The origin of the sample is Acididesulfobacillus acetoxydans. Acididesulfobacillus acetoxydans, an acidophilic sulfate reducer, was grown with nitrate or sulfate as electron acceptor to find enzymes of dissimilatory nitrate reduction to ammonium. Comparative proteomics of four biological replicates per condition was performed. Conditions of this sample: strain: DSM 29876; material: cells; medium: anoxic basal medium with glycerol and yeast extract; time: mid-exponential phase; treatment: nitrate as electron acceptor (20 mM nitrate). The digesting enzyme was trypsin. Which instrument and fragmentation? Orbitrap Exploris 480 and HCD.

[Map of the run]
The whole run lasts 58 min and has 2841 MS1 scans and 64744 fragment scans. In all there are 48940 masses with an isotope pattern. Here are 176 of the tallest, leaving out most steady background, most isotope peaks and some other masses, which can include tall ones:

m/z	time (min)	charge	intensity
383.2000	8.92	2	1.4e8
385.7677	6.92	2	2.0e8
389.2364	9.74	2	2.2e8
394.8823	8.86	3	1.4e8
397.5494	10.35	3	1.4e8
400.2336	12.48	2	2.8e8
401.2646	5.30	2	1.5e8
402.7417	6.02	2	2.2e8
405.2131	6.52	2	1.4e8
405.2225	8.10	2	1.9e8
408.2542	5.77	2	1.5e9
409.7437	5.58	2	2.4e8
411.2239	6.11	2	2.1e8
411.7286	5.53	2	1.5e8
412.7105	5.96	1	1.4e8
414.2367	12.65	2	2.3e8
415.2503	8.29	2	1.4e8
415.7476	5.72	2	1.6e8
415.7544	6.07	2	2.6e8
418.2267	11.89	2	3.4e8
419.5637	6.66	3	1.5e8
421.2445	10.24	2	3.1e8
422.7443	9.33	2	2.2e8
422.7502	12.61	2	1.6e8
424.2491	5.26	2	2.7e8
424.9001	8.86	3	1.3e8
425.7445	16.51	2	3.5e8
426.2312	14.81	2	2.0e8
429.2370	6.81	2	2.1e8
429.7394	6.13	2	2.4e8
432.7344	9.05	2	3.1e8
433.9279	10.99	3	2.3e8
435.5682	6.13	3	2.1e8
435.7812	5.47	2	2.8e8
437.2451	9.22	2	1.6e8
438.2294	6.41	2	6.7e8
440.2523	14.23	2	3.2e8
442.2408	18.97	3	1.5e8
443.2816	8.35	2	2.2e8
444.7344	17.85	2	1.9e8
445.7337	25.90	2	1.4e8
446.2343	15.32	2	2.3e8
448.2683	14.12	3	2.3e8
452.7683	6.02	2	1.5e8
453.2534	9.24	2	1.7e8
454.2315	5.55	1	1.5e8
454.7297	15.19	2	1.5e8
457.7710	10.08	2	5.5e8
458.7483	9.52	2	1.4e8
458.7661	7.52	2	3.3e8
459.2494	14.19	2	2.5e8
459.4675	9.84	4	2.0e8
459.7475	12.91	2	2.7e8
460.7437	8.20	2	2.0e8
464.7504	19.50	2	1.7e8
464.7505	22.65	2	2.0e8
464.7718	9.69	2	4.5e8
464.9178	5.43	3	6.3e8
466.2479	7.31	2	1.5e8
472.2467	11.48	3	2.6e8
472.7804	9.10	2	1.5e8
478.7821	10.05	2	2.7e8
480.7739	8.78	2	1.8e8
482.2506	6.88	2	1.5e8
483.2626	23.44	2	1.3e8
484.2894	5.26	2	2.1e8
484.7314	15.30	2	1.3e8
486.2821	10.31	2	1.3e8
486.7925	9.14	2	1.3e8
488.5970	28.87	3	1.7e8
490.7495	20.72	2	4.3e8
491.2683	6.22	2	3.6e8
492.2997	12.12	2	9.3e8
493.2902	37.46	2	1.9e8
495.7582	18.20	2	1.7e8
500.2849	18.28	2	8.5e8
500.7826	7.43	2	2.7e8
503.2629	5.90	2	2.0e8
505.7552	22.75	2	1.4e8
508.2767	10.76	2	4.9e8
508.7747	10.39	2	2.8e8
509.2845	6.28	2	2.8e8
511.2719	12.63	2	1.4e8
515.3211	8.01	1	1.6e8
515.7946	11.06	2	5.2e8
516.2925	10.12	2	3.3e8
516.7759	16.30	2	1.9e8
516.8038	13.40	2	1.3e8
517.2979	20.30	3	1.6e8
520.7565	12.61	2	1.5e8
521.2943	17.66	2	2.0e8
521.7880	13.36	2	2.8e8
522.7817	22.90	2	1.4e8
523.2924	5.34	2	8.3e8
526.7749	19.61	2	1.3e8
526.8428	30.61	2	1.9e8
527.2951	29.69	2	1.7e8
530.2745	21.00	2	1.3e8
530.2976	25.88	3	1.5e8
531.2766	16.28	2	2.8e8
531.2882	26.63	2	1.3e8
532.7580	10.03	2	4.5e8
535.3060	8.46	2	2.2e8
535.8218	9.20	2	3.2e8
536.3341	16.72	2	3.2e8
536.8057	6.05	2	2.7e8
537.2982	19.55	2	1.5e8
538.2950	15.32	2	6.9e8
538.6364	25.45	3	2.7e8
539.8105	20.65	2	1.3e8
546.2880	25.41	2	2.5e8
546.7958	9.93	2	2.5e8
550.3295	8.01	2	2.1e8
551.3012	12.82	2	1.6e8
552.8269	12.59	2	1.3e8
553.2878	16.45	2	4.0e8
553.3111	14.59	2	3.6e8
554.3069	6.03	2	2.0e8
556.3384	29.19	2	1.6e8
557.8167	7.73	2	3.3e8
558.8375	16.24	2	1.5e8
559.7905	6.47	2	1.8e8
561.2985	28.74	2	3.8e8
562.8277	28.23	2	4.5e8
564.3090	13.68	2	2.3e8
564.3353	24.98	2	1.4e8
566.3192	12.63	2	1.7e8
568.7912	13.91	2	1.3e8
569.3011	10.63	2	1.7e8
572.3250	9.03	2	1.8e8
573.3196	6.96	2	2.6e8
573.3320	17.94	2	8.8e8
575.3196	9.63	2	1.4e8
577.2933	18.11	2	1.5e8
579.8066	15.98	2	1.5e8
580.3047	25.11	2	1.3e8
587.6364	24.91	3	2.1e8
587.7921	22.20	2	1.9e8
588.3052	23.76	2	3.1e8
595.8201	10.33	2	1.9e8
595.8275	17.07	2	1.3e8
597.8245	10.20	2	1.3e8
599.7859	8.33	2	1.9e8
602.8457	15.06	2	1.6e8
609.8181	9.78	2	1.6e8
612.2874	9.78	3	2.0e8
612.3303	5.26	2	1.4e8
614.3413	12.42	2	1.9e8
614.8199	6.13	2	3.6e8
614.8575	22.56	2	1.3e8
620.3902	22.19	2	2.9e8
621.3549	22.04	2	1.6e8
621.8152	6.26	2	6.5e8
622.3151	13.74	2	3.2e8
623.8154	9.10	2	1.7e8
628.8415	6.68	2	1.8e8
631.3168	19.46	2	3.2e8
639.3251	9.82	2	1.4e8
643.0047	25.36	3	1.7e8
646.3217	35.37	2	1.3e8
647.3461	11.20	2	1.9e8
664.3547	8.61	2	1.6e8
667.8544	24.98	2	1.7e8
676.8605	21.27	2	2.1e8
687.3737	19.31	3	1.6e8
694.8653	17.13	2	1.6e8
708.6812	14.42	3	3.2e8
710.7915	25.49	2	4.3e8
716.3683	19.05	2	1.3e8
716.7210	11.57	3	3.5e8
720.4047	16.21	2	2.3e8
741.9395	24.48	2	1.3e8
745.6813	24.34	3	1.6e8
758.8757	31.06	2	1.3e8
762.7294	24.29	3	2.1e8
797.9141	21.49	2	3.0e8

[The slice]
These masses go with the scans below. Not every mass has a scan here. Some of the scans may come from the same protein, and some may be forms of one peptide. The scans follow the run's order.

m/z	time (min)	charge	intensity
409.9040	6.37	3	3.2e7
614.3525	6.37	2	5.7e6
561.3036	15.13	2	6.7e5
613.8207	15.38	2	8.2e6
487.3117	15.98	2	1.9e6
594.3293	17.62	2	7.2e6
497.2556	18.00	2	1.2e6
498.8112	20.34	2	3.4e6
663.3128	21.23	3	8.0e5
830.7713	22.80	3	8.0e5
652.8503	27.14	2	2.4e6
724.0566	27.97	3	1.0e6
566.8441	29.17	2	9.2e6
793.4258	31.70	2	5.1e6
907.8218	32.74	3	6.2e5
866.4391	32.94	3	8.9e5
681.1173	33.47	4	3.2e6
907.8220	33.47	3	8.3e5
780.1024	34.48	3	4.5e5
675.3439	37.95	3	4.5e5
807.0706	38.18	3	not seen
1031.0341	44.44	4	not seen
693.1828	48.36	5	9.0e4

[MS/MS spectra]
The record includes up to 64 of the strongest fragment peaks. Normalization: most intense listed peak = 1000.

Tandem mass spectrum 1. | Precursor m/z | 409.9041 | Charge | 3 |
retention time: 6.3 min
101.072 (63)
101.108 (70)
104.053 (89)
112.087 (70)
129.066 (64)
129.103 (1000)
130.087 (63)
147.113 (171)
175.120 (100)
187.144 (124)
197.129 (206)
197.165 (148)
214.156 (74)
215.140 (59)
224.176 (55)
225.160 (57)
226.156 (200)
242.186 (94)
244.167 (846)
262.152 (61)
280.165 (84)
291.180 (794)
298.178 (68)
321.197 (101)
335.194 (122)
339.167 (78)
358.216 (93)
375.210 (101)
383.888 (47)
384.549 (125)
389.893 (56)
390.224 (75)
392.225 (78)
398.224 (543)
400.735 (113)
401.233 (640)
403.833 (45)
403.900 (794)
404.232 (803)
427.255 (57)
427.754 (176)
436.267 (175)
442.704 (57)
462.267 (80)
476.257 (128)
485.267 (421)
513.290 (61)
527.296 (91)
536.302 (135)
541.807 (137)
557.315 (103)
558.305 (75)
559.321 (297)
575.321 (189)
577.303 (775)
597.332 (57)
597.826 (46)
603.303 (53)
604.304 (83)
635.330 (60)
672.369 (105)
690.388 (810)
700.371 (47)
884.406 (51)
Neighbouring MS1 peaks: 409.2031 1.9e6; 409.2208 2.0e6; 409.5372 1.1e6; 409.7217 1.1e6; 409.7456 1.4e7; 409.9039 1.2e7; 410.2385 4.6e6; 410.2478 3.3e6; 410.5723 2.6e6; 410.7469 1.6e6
Fragment ions: 175.120 y(1); 262.152 y(2); 462.267 y(4); 559.321 y(5); 280.165 y(5)^2; 358.216 y(6)^2; 436.267 y(7)^2; 291.180 y(7)^3; 335.194 b(5)^2; 527.296 b(9)^2; 427.754 y(7)-NH3^2; 485.267 y(8)-NH3^2; 541.807 y(9)-NH3^2; 339.167 b(3)-H2O; 375.210 b(6)-NH3^2; 101.072 a(1); 214.156 a(2); 403.900 precursor-H2O^3; 404.232 precursor-NH3^3; 298.178 int(PSL); 112.087 immonium R-NH3
Best hit: QIDRRPSLSR
P(correct): 99%
Next best: n/a
Apparently also in the isolation window: KLTTMPK (2+, m/z 409.75): 147.113 y(1); 242.186 b(2); 244.167 y(2); 476.257 y(4); 575.321 b(5); 577.303 y(5); 690.388 y(6)

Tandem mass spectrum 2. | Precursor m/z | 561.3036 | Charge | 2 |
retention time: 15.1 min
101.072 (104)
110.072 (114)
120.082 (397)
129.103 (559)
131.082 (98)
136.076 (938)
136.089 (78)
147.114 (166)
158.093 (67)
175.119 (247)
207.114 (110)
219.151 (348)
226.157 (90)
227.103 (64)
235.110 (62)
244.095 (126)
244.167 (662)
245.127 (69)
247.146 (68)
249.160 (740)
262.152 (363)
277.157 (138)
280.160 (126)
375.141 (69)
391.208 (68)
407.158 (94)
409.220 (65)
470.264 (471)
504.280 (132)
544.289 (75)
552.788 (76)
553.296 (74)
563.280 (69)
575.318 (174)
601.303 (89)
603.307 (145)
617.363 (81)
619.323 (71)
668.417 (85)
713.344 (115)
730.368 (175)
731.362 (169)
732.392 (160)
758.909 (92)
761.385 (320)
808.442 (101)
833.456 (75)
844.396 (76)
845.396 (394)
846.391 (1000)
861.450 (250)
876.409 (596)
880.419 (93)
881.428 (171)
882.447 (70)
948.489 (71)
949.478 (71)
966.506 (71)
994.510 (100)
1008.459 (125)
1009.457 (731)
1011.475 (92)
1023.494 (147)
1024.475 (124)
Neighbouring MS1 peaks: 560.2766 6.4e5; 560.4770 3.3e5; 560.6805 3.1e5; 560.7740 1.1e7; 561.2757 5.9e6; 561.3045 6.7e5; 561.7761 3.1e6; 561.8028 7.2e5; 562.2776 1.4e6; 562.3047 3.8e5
Fragment ions: 175.119 y(1); 262.152 y(2); 880.419 y(7); 504.280 b(4); 158.093 y(1)-NH3; 245.127 y(2)-NH3; 601.303 b(5)-H2O; 552.788 precursor-NH3^2; 101.072 immonium Q; 120.082 immonium F
Best hit: KLFDDQISR
P(correct): 90%
Next best: n/a

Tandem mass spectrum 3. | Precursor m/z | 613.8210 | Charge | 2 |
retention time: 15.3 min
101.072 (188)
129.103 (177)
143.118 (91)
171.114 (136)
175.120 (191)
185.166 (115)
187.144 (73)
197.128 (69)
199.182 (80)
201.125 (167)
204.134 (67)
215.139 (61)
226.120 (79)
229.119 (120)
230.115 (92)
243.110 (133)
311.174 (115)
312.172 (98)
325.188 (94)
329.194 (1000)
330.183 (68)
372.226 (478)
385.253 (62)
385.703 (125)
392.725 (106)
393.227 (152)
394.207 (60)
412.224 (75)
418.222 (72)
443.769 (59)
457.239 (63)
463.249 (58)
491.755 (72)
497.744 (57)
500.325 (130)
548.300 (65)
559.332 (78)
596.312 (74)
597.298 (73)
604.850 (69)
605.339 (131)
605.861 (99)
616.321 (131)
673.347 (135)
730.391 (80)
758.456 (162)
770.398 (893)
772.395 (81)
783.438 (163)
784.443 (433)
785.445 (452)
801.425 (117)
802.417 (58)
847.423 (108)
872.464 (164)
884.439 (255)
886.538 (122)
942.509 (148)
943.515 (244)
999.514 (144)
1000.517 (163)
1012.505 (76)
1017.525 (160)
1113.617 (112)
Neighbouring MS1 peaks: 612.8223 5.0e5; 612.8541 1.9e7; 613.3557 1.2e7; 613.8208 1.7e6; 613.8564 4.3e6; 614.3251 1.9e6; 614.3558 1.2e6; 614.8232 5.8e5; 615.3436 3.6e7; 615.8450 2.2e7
Fragment ions: 175.120 y(1); 418.222 y(3); 616.321 y(5); 673.347 y(6); 770.398 y(7); 385.703 y(7)^2; 884.439 y(8); 1012.505 y(9); 215.139 b(2); 457.239 b(4); 497.744 y(9)-H2O^2; 197.128 b(2)-H2O; 325.188 b(3)-H2O; 187.144 a(2); 101.072 immonium Q
Best hit: LTQNPGPTGWR
P(correct): 99%
Next best: n/a

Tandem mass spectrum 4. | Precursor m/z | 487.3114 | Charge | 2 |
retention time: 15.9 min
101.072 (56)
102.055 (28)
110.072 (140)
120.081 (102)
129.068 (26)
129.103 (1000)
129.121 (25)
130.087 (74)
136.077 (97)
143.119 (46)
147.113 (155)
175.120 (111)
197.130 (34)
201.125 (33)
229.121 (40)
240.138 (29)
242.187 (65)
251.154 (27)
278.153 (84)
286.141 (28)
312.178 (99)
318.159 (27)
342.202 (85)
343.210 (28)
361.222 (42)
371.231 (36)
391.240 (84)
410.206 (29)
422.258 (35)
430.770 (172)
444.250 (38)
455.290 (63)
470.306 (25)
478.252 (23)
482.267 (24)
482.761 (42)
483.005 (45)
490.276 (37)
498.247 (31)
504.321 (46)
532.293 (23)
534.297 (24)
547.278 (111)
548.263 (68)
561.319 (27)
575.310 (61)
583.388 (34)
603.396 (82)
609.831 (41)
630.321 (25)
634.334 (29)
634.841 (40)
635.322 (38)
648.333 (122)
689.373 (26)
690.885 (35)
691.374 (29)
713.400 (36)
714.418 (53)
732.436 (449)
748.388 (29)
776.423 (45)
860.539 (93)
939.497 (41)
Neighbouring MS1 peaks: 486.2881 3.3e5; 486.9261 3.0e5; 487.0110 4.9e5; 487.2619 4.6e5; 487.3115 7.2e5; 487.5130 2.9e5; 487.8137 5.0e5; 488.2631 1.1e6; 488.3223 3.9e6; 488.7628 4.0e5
Fragment ions: 147.113 y(1); 278.153 y(2); 391.240 y(3); 504.321 y(4); 603.396 y(5); 732.436 y(6); 860.539 y(7); 430.770 y(7)^2; 242.187 b(2); 371.231 b(3); 470.306 b(4); 583.388 b(5); 129.103 y(1)-H2O; 130.087 y(1)-NH3; 714.418 y(6)-H2O; 422.258 y(7)-NH3^2; 342.202 int(EVI); 455.290 int(EVIL); 102.055 immonium E
Best hit: LKEVILMK
P(correct): 99%
Next best: n/a

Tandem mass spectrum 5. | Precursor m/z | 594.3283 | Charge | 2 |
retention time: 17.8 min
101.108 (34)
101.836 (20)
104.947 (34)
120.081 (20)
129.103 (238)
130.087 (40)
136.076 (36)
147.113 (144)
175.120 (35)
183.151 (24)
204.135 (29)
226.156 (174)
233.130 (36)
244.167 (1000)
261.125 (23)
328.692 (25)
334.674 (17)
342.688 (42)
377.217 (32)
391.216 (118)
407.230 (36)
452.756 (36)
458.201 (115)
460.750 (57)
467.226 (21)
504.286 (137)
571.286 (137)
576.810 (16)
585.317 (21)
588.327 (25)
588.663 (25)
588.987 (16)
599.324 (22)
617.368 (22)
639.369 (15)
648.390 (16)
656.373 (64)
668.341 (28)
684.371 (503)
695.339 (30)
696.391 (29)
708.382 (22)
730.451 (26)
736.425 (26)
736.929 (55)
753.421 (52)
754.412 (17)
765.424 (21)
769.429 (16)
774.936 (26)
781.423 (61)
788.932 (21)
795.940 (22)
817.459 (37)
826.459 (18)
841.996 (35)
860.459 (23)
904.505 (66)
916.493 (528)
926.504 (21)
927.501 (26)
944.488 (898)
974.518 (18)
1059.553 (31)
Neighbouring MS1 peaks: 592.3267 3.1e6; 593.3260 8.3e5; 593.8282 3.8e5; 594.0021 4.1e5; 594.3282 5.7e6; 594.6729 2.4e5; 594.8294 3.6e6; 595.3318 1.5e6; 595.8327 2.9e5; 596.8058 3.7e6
Fragment ions: 147.113 y(1); 244.167 y(2); 407.230 y(3); 504.286 y(4); 617.368 y(5); 730.451 y(6); 974.518 y(8); 458.201 b(4); 571.286 b(5); 684.371 b(6); 342.688 b(6)^2; 781.423 b(7); 391.216 b(7)^2; 944.488 b(8); 129.103 y(1)-H2O; 130.087 y(1)-NH3; 226.156 y(2)-H2O; 656.373 a(6); 916.493 a(8); 585.317 precursor-H2O^2; 233.130 int(PY-CO); 261.125 int(PY); 101.108 immonium K; 136.076 immonium Y
Best hit: GREDILPYPK
P(correct): 99%
Next best: n/a

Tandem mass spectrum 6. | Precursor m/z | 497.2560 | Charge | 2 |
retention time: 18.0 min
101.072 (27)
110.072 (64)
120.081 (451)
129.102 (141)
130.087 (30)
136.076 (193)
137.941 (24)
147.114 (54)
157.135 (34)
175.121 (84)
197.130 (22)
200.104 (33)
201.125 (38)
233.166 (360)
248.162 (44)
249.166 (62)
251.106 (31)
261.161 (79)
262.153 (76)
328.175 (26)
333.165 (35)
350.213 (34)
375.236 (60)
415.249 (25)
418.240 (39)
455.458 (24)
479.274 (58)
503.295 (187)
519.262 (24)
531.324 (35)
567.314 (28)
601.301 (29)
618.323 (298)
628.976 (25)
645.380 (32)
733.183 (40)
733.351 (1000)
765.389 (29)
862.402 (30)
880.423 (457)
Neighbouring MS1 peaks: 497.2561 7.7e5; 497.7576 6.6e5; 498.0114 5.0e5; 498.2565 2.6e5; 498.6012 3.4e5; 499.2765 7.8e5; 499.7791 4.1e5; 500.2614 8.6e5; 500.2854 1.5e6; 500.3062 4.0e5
Relative to scan 2, the neutral mass is about 128.10 Da lighter. The peaks in common include that scan's y(1), y(2) and y(7).
Fragment ions: 175.121 y(1); 262.153 y(2); 375.236 y(3); 503.295 y(4); 618.323 y(5); 733.351 y(6); 880.423 y(7); 261.161 b(2); 601.301 y(5)-NH3; 862.402 y(7)-H2O; 233.166 a(2); 201.125 int(IS); 101.072 immonium Q; 120.081 immonium F
Best hit: LFDDQISR
P(correct): 99%
Next best: n/a

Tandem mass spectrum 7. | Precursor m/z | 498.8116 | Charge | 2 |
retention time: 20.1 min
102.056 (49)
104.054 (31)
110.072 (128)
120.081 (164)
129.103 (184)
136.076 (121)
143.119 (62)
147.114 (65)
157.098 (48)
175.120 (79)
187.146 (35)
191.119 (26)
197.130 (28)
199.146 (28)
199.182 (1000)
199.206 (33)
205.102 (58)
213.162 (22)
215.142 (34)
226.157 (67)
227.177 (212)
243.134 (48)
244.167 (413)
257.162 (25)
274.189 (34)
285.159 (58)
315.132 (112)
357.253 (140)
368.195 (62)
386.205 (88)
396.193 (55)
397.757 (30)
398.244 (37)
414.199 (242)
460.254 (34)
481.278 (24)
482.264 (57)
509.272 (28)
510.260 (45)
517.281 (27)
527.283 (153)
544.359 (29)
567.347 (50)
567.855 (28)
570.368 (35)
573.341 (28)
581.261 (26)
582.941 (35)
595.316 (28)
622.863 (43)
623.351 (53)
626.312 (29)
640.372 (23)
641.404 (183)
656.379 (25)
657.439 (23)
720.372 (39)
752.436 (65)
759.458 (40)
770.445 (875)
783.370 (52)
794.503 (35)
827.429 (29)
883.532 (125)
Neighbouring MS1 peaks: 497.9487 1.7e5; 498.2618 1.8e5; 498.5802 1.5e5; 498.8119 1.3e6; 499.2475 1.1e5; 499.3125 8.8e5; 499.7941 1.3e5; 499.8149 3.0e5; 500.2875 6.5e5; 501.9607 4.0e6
Fragment ions: 147.114 y(1); 244.167 y(2); 357.253 y(3); 570.368 y(5); 641.404 y(6); 770.445 y(7); 883.532 y(8); 227.177 b(2); 640.372 b(6); 129.103 y(1)-H2O; 226.157 y(2)-H2O; 752.436 y(7)-H2O; 623.351 b(6)-NH3; 199.182 a(2); 213.162 int(VL); 215.142 int(IE-CO); 243.134 int(IE); 285.159 int(ANV); 315.132 int(EAN); 398.244 int(ANVL); 414.199 int(EANV); 102.056 immonium E
Best hit: LIEANVLPK
P(correct): 99%
Next best: n/a

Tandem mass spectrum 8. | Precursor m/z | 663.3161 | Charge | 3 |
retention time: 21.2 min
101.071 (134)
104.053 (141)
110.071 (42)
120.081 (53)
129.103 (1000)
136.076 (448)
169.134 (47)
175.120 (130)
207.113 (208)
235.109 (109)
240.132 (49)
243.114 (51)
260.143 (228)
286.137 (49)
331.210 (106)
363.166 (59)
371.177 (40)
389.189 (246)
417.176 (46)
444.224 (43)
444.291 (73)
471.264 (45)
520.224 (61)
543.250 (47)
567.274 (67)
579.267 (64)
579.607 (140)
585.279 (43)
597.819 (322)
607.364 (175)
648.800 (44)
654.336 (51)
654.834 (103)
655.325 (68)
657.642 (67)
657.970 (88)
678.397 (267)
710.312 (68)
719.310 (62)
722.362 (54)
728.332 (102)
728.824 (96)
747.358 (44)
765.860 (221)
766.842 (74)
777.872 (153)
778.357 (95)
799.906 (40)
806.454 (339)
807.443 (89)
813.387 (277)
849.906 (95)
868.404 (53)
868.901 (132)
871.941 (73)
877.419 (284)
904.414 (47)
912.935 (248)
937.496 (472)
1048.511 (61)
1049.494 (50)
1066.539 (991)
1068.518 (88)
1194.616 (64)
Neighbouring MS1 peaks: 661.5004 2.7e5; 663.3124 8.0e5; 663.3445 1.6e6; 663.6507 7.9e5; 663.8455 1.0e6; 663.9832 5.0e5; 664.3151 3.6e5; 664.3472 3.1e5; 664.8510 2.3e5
Fragment ions: 728.332 y(15)^2; 777.872 y(16)^2; 813.387 y(17)^2; 877.419 y(18)^2; 585.279 y(18)^3; 912.935 y(19)^2; 235.109 b(2); 363.166 b(3); 868.404 y(18)-H2O^2; 868.901 y(18)-NH3^2; 904.414 y(19)-NH3^2; 417.176 b(4)-NH3; 207.113 a(2); 657.642 precursor-NH3^3; 101.071 immonium Q; 120.081 immonium F; 136.076 immonium Y
Best hit: YAQAVQSAAQGAAFKPVGEG with a calcium ion in place of two protons (+37.947 Da) (unlocalised)
P(correct): 40%
Next best: n/a

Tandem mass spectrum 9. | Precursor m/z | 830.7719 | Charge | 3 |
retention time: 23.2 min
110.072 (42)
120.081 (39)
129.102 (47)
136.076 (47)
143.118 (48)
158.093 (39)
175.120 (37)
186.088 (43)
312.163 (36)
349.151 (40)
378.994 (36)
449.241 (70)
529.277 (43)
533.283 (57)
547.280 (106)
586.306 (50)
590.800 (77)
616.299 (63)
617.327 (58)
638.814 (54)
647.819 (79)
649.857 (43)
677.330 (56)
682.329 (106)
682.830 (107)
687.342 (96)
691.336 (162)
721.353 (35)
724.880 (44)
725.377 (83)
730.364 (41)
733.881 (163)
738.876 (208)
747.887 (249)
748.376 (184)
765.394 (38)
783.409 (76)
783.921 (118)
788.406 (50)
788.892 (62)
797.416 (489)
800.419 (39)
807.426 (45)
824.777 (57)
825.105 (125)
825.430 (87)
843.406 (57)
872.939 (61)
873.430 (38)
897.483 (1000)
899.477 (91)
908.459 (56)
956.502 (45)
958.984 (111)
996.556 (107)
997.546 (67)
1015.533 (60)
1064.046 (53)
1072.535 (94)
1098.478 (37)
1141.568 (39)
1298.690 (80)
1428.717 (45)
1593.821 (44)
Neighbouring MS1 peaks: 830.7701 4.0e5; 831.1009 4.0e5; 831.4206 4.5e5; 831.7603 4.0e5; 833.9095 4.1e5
Fragment ions: 175.120 y(1); 529.277 y(4); 616.299 y(5); 687.342 y(6); 800.419 y(7); 897.483 y(8); 449.241 y(8)^2; 996.556 y(9); 586.306 b(4); 843.406 b(6); 956.502 b(7); 547.280 b(8)^2; 590.800 b(9)^2; 647.819 b(10)^2; 691.336 b(11)^2; 747.887 b(12)^2; 1593.821 b(13); 797.416 b(13)^2; 158.093 y(1)-NH3; 783.409 y(7)-NH3; 638.814 b(10)-H2O^2; 682.329 b(11)-H2O^2; 682.830 b(11)-NH3^2; 738.876 b(12)-H2O^2; 788.406 b(13)-H2O^2; 788.892 b(13)-NH3^2; 824.777 precursor-H2O^3; 825.105 precursor-NH3^3; 110.072 immonium H
Best hit: RKWDQELHSNSLVPIASPQER
P(correct): 99%
Next best: n/a

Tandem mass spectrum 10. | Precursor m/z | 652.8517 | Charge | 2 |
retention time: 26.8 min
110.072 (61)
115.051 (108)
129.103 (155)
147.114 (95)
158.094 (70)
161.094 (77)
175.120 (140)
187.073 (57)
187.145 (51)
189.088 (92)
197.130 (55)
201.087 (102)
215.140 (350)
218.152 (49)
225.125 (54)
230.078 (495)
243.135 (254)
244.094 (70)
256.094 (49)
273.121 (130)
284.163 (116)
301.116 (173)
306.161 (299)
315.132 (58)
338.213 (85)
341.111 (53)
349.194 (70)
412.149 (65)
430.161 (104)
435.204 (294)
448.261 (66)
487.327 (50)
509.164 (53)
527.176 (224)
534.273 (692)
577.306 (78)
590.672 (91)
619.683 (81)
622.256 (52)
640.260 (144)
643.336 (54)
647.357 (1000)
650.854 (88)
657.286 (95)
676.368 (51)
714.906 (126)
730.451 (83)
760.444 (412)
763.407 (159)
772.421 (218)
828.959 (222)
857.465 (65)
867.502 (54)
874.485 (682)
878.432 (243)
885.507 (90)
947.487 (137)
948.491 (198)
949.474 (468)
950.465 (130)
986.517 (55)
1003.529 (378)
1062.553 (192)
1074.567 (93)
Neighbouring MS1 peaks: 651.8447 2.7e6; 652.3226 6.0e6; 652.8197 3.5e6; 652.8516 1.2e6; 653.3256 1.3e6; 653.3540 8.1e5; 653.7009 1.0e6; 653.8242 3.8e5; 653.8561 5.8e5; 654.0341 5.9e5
Fragment ions: 147.114 y(1); 218.152 y(2); 349.194 y(3); 448.261 y(4); 577.306 y(5); 676.368 y(6); 763.407 y(7); 878.432 y(8); 949.474 y(9); 1062.553 y(10); 243.135 b(2); 129.103 y(1)-H2O; 225.125 b(2)-H2O; 338.213 b(3)-H2O; 215.140 a(2)
Best hit: ELIADSVEVMAK
P(correct): 90%
Next best: n/a
Apparently also in the isolation window: GGDAENLIVEMR (2+, m/z 652.32): 115.051 b(2); 175.120 y(1); 230.078 b(3); 301.116 b(4); 306.161 y(2); 430.161 b(5); 435.204 y(3); 534.273 y(4); 647.357 y(5); 657.286 b(7); 760.444 y(6); 874.485 y(7); 1003.529 y(8); 1074.567 y(9)

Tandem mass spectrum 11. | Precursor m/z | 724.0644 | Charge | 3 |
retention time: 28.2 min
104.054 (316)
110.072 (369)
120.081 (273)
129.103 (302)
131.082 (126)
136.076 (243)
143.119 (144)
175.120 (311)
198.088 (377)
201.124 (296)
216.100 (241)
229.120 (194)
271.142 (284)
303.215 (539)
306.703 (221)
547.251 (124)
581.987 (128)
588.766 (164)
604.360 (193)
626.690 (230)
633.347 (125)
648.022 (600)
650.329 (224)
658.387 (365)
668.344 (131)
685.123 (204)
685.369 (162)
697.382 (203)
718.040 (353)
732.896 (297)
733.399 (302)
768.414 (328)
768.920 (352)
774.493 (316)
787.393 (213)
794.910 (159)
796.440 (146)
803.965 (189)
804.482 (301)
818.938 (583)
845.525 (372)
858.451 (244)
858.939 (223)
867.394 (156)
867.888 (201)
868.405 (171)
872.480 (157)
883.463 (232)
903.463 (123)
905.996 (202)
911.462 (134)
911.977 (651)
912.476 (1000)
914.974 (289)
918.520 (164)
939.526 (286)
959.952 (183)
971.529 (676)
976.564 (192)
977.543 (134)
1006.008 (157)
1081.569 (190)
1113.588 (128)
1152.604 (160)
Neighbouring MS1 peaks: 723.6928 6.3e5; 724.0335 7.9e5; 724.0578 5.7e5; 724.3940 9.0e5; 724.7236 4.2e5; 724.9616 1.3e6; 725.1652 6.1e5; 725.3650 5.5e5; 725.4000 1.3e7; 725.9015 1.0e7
Fragment ions: 175.120 y(1); 650.329 y(5); 787.393 y(6); 858.451 y(14)^2; 914.974 y(15)^2; 971.529 y(16)^2; 648.022 y(16)^3; 229.120 b(2); 201.124 a(2); 110.072 immonium H; 120.081 immonium F
Best hit: EVLIQTRPEAFVHFAEQR
P(correct): 90%
Next best: n/a

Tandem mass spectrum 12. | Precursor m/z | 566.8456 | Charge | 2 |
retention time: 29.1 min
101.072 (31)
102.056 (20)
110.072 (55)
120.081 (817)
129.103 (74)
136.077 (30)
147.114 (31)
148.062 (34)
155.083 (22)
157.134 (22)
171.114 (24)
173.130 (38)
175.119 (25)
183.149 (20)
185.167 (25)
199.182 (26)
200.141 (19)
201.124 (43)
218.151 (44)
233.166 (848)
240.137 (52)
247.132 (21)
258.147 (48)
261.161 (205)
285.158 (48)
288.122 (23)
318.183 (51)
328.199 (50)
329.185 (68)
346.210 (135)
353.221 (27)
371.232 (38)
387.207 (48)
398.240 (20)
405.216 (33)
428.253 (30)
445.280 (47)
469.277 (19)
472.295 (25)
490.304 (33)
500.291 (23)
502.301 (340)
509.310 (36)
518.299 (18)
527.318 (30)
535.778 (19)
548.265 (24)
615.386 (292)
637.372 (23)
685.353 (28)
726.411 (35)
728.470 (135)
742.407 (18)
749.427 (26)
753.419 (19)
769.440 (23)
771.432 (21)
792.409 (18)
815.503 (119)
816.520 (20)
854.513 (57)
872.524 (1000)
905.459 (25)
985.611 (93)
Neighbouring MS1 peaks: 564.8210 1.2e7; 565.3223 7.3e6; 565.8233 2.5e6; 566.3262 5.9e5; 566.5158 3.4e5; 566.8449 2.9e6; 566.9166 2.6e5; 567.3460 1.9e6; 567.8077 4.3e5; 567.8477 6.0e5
Fragment ions: 147.114 y(1); 218.151 y(2); 346.210 y(3); 445.280 y(4); 502.301 y(5); 615.386 y(6); 728.470 y(7); 815.503 y(8); 872.524 y(9); 985.611 y(10); 261.161 b(2); 318.183 b(3); 405.216 b(4); 518.299 b(5); 129.103 y(1)-H2O; 200.141 y(2)-H2O; 201.124 y(2)-NH3; 328.199 y(3)-H2O; 329.185 y(3)-NH3; 428.253 y(4)-NH3; 854.513 y(9)-H2O; 387.207 b(4)-H2O; 500.291 b(5)-H2O; 233.166 a(2); 490.304 a(5); 171.114 int(LG); 240.137 int(LGS-H2O); 258.147 int(LGS); 285.158 int(GVQ); 371.232 int(LGSL); 398.240 int(LGVQ); 101.072 immonium Q; 120.081 immonium F
Best hit: FLGSLLGVQAK
P(correct): 99%
Next best: n/a

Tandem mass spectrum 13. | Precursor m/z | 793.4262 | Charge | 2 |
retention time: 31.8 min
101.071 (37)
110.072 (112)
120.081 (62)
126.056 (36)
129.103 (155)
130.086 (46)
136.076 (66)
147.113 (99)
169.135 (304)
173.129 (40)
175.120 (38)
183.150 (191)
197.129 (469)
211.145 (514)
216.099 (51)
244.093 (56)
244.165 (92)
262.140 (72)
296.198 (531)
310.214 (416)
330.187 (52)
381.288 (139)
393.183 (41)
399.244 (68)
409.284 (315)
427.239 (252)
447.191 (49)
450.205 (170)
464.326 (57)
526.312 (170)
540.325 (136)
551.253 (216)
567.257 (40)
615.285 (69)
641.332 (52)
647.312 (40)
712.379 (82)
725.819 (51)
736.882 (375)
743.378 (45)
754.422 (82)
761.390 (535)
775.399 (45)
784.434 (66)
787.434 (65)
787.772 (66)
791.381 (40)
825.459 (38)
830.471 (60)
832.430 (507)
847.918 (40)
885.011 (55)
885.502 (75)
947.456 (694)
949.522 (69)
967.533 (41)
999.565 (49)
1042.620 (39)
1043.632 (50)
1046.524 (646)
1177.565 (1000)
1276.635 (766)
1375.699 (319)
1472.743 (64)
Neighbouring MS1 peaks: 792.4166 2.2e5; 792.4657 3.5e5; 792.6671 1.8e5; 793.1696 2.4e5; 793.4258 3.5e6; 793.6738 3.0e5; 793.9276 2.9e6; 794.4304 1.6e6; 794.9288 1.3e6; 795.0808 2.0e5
Fragment ions: 147.113 y(1); 262.140 y(2); 393.183 y(3); 450.205 y(4); 551.253 y(5); 761.390 y(7); 832.430 y(8); 947.456 y(9); 1046.524 y(10); 1177.565 y(11); 1276.635 y(12); 1375.699 y(13); 736.882 y(14)^2; 211.145 b(2); 310.214 b(3); 409.284 b(4); 540.325 b(5); 754.422 b(7); 825.459 b(8); 129.103 y(1)-H2O; 130.086 y(1)-NH3; 647.312 y(6)-NH3; 743.378 y(7)-H2O; 183.150 a(2); 381.288 a(4); 169.135 int(PV-CO); 197.129 int(PV); 296.198 int(PVV); 330.187 int(VVM); 427.239 int(PVVM); 526.312 int(PVVMV); 615.285 int(PLTGMD); 641.332 int(PVVMVD)
Best hit: IPVVMVDAPLTGMDK
P(correct): 99%
Next best: n/a

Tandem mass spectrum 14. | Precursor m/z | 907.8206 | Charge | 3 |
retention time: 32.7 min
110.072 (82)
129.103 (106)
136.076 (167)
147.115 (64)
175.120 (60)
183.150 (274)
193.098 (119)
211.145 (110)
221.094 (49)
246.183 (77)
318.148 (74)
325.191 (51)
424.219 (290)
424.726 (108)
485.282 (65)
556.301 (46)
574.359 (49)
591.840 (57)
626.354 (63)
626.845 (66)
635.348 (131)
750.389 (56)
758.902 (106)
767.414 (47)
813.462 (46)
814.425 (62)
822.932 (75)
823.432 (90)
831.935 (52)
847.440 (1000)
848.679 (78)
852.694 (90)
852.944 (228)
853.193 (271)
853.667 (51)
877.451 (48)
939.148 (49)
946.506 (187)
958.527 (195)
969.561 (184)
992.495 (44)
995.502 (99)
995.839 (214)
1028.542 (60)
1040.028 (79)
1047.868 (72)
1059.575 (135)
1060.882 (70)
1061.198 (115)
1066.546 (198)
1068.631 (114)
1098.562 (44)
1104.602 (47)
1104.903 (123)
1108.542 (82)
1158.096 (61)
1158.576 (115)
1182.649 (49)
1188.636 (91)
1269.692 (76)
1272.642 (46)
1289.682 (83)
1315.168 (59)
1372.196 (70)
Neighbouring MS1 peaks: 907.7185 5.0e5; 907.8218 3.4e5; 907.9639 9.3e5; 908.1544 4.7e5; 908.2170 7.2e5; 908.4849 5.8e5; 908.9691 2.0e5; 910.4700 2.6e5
Fragment ions: 175.120 y(1); 556.301 y(4); 750.389 y(6); 847.440 y(7); 424.219 y(7)^2; 946.506 y(8); 1059.575 y(9); 1188.636 y(10); 1289.682 y(11); 813.462 b(7); 969.561 b(9); 485.282 b(9)^2; 1068.631 b(10); 1182.649 b(11); 591.840 b(11)^2; 1269.692 b(12); 635.348 b(12)^2; 767.414 b(14)^2; 831.935 b(15)^2; 1272.642 y(11)-NH3; 995.502 y(18)-H2O^2; 626.354 b(12)-H2O^2; 626.845 b(12)-NH3^2; 758.902 b(14)-NH3^2; 822.932 b(15)-H2O^2; 110.072 immonium H; 136.076 immonium Y; 823.432 b(15)-H2O^2 iso1
Best hit: EIARPFVGVVNSYTELVPGHMHLR
P(correct): 99%
Next best: n/a

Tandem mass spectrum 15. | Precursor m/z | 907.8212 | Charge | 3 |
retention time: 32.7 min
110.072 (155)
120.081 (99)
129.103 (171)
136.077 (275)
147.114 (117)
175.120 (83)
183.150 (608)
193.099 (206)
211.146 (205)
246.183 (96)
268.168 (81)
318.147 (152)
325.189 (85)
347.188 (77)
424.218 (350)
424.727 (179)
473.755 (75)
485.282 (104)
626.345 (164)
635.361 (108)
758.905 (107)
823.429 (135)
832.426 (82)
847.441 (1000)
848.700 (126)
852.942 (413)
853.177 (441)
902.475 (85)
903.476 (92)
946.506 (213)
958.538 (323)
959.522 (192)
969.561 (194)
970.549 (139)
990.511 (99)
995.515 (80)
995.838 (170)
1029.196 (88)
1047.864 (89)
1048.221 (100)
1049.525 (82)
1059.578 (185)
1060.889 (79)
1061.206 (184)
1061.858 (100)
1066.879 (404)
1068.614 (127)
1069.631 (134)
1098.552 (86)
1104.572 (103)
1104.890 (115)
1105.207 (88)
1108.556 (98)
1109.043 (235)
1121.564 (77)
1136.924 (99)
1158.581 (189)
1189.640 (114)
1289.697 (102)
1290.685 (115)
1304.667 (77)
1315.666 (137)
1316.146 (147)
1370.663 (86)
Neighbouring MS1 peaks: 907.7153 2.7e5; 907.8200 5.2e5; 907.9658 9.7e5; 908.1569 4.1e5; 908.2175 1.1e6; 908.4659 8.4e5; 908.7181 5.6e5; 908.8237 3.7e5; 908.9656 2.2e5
Same precursor as scan 14 and at about the same time. Recurring here: that scan's b(10), b(12)^2, y(1), y(7), y(7)^2, y(8), y(9) and y(11).
Fragment ions: 175.120 y(1); 347.188 y(5)^2; 847.441 y(7); 424.218 y(7)^2; 946.506 y(8); 473.755 y(8)^2; 1059.578 y(9); 1289.697 y(11); 969.561 b(9); 485.282 b(9)^2; 1068.614 b(10); 635.361 b(12)^2; 995.515 y(18)-H2O^2; 626.345 b(12)-H2O^2; 758.905 b(14)-NH3^2; 823.429 b(15)-NH3^2; 110.072 immonium H; 120.081 immonium F; 136.077 immonium Y
Best hit: EIARPFVGVVNSYTELVPGHMHLR
P(correct): 90%
Next best: n/a

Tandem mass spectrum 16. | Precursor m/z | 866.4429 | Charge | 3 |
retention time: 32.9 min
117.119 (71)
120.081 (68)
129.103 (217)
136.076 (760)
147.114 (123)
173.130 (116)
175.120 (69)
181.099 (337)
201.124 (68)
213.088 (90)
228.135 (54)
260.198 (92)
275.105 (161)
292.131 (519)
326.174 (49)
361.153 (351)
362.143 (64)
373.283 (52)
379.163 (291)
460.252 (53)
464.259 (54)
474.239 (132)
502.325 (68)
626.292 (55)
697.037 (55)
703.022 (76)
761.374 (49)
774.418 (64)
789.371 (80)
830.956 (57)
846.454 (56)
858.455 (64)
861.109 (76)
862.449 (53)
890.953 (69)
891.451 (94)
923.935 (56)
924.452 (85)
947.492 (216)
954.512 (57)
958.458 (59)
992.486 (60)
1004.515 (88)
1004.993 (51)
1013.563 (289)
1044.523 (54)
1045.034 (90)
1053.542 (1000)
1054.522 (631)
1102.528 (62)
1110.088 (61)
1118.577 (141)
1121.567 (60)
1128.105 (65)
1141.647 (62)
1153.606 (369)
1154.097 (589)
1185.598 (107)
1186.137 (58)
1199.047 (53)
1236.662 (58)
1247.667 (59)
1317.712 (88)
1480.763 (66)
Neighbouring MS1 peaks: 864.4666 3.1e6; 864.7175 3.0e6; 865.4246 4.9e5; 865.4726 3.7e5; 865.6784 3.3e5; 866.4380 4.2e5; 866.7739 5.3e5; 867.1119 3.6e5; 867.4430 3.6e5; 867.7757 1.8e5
Fragment ions: 147.114 y(1); 260.198 y(2); 373.283 y(3); 502.325 y(4); 846.454 y(7); 1004.515 y(9); 1118.577 y(10); 1317.712 y(12); 1480.763 y(13); 862.449 y(15)^2; 890.953 y(16)^2; 947.492 y(17)^2; 1004.993 y(18)^2; 1053.542 y(19)^2; 1110.088 y(20)^2; 1153.606 y(21)^2; 292.131 b(2); 379.163 b(3); 129.103 y(1)-H2O; 1044.523 y(19)-H2O^2; 1045.034 y(19)-NH3^2; 275.105 b(2)-NH3; 361.153 b(3)-H2O; 362.143 b(3)-NH3; 474.239 b(4)-H2O; 924.452 b(17)-H2O^2; 173.130 int(SL-CO); 201.124 int(SL); 213.088 int(PD); 228.135 int(LGG); 326.174 int(LPD); 136.076 immonium Y; 891.451 y(16)^2 iso1
Best hit: YQSLPDLGGWYAKNTGNTEELLK
P(correct): 99%
Next best: n/a

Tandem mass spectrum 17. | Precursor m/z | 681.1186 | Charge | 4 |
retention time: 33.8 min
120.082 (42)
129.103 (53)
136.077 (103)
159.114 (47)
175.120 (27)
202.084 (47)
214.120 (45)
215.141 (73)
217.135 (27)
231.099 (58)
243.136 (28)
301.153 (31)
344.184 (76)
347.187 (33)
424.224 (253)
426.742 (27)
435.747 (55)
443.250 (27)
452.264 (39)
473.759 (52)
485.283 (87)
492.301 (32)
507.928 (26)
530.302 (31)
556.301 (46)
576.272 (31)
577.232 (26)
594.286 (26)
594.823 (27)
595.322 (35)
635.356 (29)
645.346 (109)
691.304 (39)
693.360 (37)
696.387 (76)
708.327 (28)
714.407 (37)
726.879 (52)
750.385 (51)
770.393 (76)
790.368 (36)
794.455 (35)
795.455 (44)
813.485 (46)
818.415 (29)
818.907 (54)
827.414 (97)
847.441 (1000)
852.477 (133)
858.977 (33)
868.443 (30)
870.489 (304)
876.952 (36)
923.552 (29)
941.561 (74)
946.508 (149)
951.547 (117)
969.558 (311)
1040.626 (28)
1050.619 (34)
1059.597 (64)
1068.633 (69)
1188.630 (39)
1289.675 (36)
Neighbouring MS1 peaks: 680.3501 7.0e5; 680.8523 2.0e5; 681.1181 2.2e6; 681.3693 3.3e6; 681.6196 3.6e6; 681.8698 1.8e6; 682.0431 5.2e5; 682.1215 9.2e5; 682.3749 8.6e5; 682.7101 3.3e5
Same neutral mass as scan 15, in a different charge state. Shared peaks include that scan's y(1), y(5)^2, y(7), y(7)^2, y(8), y(8)^2, y(9) and y(11).
Fragment ions: 175.120 y(1); 556.301 y(4); 693.360 y(5); 347.187 y(5)^2; 750.385 y(6); 847.441 y(7); 424.224 y(7)^2; 946.508 y(8); 473.759 y(8)^2; 1059.597 y(9); 530.302 y(9)^2; 1188.630 y(10); 594.823 y(10)^2; 1289.675 y(11); 645.346 y(11)^2; 726.879 y(12)^2; 770.393 y(13)^2; 827.414 y(14)^2; 876.952 y(15)^2; 243.136 b(2); 870.489 b(8); 435.747 b(8)^2; 969.558 b(9); 485.283 b(9)^2; 1068.633 b(10); 635.356 b(12)^2; 818.415 y(14)-H2O^2; 818.907 y(14)-NH3^2; 868.443 y(15)-NH3^2; 452.264 b(4)-H2O; 696.387 b(6)-H2O; 795.455 b(7)-H2O; 852.477 b(8)-H2O; 426.742 b(8)-H2O^2; 951.547 b(9)-H2O; 1050.619 b(10)-H2O; 215.141 a(2); 941.561 a(9); 1040.626 a(10); 202.084 int(NS); 214.120 int(VN); 231.099 int(TE); 301.153 int(VNS); 344.184 int(TEL); 443.250 int(TELV); 120.082 immonium F; 136.077 immonium Y; 595.322 y(10)^2 iso1
Best hit: EIARPFVGVVNSYTELVPGHMHLR
P(correct): 99%
Next best: n/a

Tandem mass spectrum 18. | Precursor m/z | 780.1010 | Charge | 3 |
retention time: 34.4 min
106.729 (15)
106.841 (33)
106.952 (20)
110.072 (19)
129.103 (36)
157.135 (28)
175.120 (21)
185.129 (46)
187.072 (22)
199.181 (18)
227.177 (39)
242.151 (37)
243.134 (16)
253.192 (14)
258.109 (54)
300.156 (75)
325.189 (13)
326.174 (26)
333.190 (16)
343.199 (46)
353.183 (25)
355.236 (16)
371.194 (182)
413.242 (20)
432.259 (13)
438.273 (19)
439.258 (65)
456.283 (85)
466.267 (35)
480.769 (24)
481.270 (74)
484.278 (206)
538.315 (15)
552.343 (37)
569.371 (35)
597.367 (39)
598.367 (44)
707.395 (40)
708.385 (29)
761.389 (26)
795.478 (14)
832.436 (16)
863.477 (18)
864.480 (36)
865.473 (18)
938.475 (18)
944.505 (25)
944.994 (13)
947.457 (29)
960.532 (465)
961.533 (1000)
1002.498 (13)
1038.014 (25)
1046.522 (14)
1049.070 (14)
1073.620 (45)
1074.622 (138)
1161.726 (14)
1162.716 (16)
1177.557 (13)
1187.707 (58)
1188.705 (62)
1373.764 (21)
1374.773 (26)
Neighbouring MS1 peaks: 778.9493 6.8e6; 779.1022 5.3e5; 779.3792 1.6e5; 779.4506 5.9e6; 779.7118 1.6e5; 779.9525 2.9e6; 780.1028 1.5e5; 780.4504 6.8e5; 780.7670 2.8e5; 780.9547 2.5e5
Compared with scan 13, this peptide measures about 752.44 Da heavier. Shared peaks include that scan's y(7), y(8), y(9), y(10) and y(11). Shifted by that mass: scan 13's b(4) to 1161.726 (b(10) here).
Fragment ions: 761.389 y(7); 832.436 y(8); 947.457 y(9); 1046.522 y(10); 1177.557 y(11); 1049.070 y(19)^2; 242.151 b(2); 1161.726 b(10); 129.103 y(1)-H2O
Best hit: IQNQLRIPVVMVDAPLTGMDK
P(correct): 90%
Next best: n/a
Apparently also in the isolation window: IAGELLPGVFQVSAR (2+, m/z 778.95): 175.120 y(1); 185.129 b(2); 333.190 y(3); 371.194 b(4); 432.259 y(4); 484.278 b(5); 597.367 b(6); 863.477 y(8); 960.532 y(9); 1073.620 y(10)

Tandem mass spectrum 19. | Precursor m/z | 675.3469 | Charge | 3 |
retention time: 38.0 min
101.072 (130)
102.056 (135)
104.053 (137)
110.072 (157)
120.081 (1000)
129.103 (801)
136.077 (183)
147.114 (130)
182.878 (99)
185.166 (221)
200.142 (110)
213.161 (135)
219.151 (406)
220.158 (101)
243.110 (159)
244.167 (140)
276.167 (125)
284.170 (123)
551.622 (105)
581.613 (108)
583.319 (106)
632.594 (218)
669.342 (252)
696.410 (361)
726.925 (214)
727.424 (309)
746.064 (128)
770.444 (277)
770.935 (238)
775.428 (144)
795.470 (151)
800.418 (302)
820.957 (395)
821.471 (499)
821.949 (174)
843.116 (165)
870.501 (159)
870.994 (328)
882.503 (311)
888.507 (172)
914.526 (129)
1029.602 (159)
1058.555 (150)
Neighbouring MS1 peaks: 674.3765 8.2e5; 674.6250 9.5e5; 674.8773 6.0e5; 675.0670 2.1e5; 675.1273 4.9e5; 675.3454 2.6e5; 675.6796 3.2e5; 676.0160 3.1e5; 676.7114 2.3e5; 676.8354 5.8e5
Fragment ions: 147.114 y(1); 284.170 y(2); 583.319 y(5); 696.410 y(6); 795.470 y(7); 882.503 y(8); 129.103 y(1)-H2O; 219.151 a(2); 669.342 precursor-H2O^3; 101.072 immonium Q; 102.056 immonium E; 110.072 immonium H; 120.081 immonium F
Best hit: VFNQFTEEFSVLDLAHK
P(correct): 90%
Next best: n/a

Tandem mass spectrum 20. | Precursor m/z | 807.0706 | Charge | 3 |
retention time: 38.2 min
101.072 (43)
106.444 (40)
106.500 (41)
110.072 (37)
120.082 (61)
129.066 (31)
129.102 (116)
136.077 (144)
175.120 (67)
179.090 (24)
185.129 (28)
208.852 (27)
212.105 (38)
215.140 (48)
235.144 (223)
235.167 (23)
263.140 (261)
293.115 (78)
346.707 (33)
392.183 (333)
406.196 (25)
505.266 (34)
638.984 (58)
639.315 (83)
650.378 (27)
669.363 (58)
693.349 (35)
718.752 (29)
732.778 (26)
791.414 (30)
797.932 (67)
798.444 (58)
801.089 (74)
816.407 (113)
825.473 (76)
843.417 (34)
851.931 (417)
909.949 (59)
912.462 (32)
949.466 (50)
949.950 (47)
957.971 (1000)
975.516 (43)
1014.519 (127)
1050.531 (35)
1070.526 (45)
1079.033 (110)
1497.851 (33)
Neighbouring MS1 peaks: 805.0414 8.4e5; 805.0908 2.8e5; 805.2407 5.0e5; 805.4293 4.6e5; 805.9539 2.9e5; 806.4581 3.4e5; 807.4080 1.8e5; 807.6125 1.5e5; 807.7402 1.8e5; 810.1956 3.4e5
Fragment ions: 175.120 y(1); 825.473 y(7); 816.407 y(13)^2; 851.931 y(14)^2; 957.971 y(16)^2; 1014.519 y(17)^2; 1079.033 y(18)^2; 263.140 b(2); 392.183 b(3); 505.266 b(4); 843.417 y(14)-NH3^2; 949.466 y(16)-NH3^2; 235.144 a(2); 293.115 int(YE); 406.196 int(YEI); 120.082 immonium F; 136.077 immonium Y
Best hit: VYEIPDAPFNWFDRPPSVNR
P(correct): 90%
Next best: n/a

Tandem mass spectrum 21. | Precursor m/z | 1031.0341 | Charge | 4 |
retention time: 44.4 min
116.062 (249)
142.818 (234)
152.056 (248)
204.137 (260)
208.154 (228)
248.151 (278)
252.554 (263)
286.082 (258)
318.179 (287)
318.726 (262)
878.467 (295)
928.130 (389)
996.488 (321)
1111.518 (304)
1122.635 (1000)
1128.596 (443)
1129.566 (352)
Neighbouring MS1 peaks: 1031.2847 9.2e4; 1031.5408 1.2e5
Fragment ions: -
Best hit: unidentified

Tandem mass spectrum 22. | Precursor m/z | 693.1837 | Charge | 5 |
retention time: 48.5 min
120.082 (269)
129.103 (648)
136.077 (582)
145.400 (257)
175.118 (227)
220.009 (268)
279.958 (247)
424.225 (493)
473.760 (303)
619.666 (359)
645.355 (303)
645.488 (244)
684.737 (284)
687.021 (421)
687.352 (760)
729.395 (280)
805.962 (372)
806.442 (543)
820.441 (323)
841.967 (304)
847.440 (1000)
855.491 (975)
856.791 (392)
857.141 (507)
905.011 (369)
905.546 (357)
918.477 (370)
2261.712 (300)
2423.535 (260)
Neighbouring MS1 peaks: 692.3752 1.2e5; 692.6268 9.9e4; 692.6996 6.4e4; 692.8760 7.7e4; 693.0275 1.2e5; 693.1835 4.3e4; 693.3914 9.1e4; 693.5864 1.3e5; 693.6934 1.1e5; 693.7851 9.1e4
Against scan 17, this peptide measures about 740.44 Da heavier. The peaks in common include that scan's y(1), y(7), y(7)^2, y(8)^2 and y(11)^2. Moved by the same mass, divided by the ion's charge: scan 17's b(8)^2 to 805.962 (b(15)^2 here), b(9)^2 to 855.491 (b(16)^2 here).
Fragment ions: 175.118 y(1); 847.440 y(7); 424.225 y(7)^2; 473.760 y(8)^2; 645.355 y(11)^2; 805.962 b(15)^2; 855.491 b(16)^2; 905.011 b(17)^2; 120.082 immonium F; 136.077 immonium Y
Best hit: ALGLTEREIARPFVGVVNSYTELVPGHMHLR
P(correct): 60%
Next best: n/a

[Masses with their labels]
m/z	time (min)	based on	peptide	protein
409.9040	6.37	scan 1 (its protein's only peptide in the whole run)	QIDRRPSLSR	C4-dicarboxylate transporter/malic acid transport protein (A0A8S0XCK9) (rests on one peptide)
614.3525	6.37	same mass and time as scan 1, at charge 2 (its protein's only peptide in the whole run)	QIDRRPSLSR	C4-dicarboxylate transporter/malic acid transport protein (A0A8S0XCK9) (rests on one peptide)
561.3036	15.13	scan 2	KLFDDQISR	DUF4391 domain-containing protein (A0A8S0XB74)
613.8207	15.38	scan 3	LTQNPGPTGWR	ABC transporter periplasmic binding domain protein (A0A8S0WE90)
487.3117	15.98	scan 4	LKEVILMK	rimM
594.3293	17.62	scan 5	GREDILPYPK	NAD dependent epimerase/dehydratase family (A0A8S0W7B4)
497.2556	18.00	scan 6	LFDDQISR	DUF4391 domain-containing protein (A0A8S0XB74)
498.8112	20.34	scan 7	LIEANVLPK	NAD dependent epimerase/dehydratase family (A0A8S0W7B4)
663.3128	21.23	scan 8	YAQAVQSAAQGAAFKPVGEG + a calcium ion in place of two protons (+37.947 Da) (site open) (only a guess)	ilvD, if the peptide is right
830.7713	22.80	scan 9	RKWDQELHSNSLVPIASPQER	NAD dependent epimerase/dehydratase family (A0A8S0W7B4)
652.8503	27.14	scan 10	ELIADSVEVMAK	ilvD
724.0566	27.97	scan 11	EVLIQTRPEAFVHFAEQR	NAD dependent epimerase/dehydratase family (A0A8S0W7B4)
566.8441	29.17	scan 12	FLGSLLGVQAK	ABC transporter periplasmic binding domain protein (A0A8S0WE90)
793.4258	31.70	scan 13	IPVVMVDAPLTGMDK	ABC transporter periplasmic binding domain protein (A0A8S0WE90)
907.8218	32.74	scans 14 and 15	EIARPFVGVVNSYTELVPGHMHLR	ilvD
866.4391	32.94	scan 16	YQSLPDLGGWYAKNTGNTEELLK	ABC transporter periplasmic binding domain protein (A0A8S0WE90)
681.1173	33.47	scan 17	EIARPFVGVVNSYTELVPGHMHLR	ilvD
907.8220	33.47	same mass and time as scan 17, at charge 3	EIARPFVGVVNSYTELVPGHMHLR	ilvD
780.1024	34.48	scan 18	IQNQLRIPVVMVDAPLTGMDK	ABC transporter periplasmic binding domain protein (A0A8S0WE90)
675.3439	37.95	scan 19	VFNQFTEEFSVLDLAHK	NAD dependent epimerase/dehydratase family (A0A8S0W7B4)
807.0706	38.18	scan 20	VYEIPDAPFNWFDRPPSVNR	ABC transporter periplasmic binding domain protein (A0A8S0WE90)
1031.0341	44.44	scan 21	unlabelled	-
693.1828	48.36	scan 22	ALGLTEREIARPFVGVVNSYTELVPGHMHLR (uncertain)	ilvD, if the peptide is right

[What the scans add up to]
- Scans 2 and 6: 2 peptides of DUF4391 domain-containing protein (DEACI_1509, A0A8S0XB74). These scans cover residues 31-39 of its 205 residues.
- Scans 3, 12, 13, 16, 18 and 20: 6 peptides of ABC transporter periplasmic binding domain protein (DEACI_0588, A0A8S0WE90). These scans cover residues 33-43, 100-122, 145-165, 169-179 and 297-316 of its 370 residues.
- Scans 5, 7, 9, 11 and 19: 5 peptides of NAD dependent epimerase/dehydratase family (DEACI_1122, A0A8S0W7B4). These scans cover residues 36-56, 83-100, 166-175, 289-305 and 370-378 of its 382 residues.
- Scans 10, 14, 15 and 17: 2 peptides of Dihydroxy-acid dehydratase (ilvD, A0A8S0VX72). These scans cover residues 39-62 and 106-117 of its 567 residues. Scans 8 and 22 may belong here too.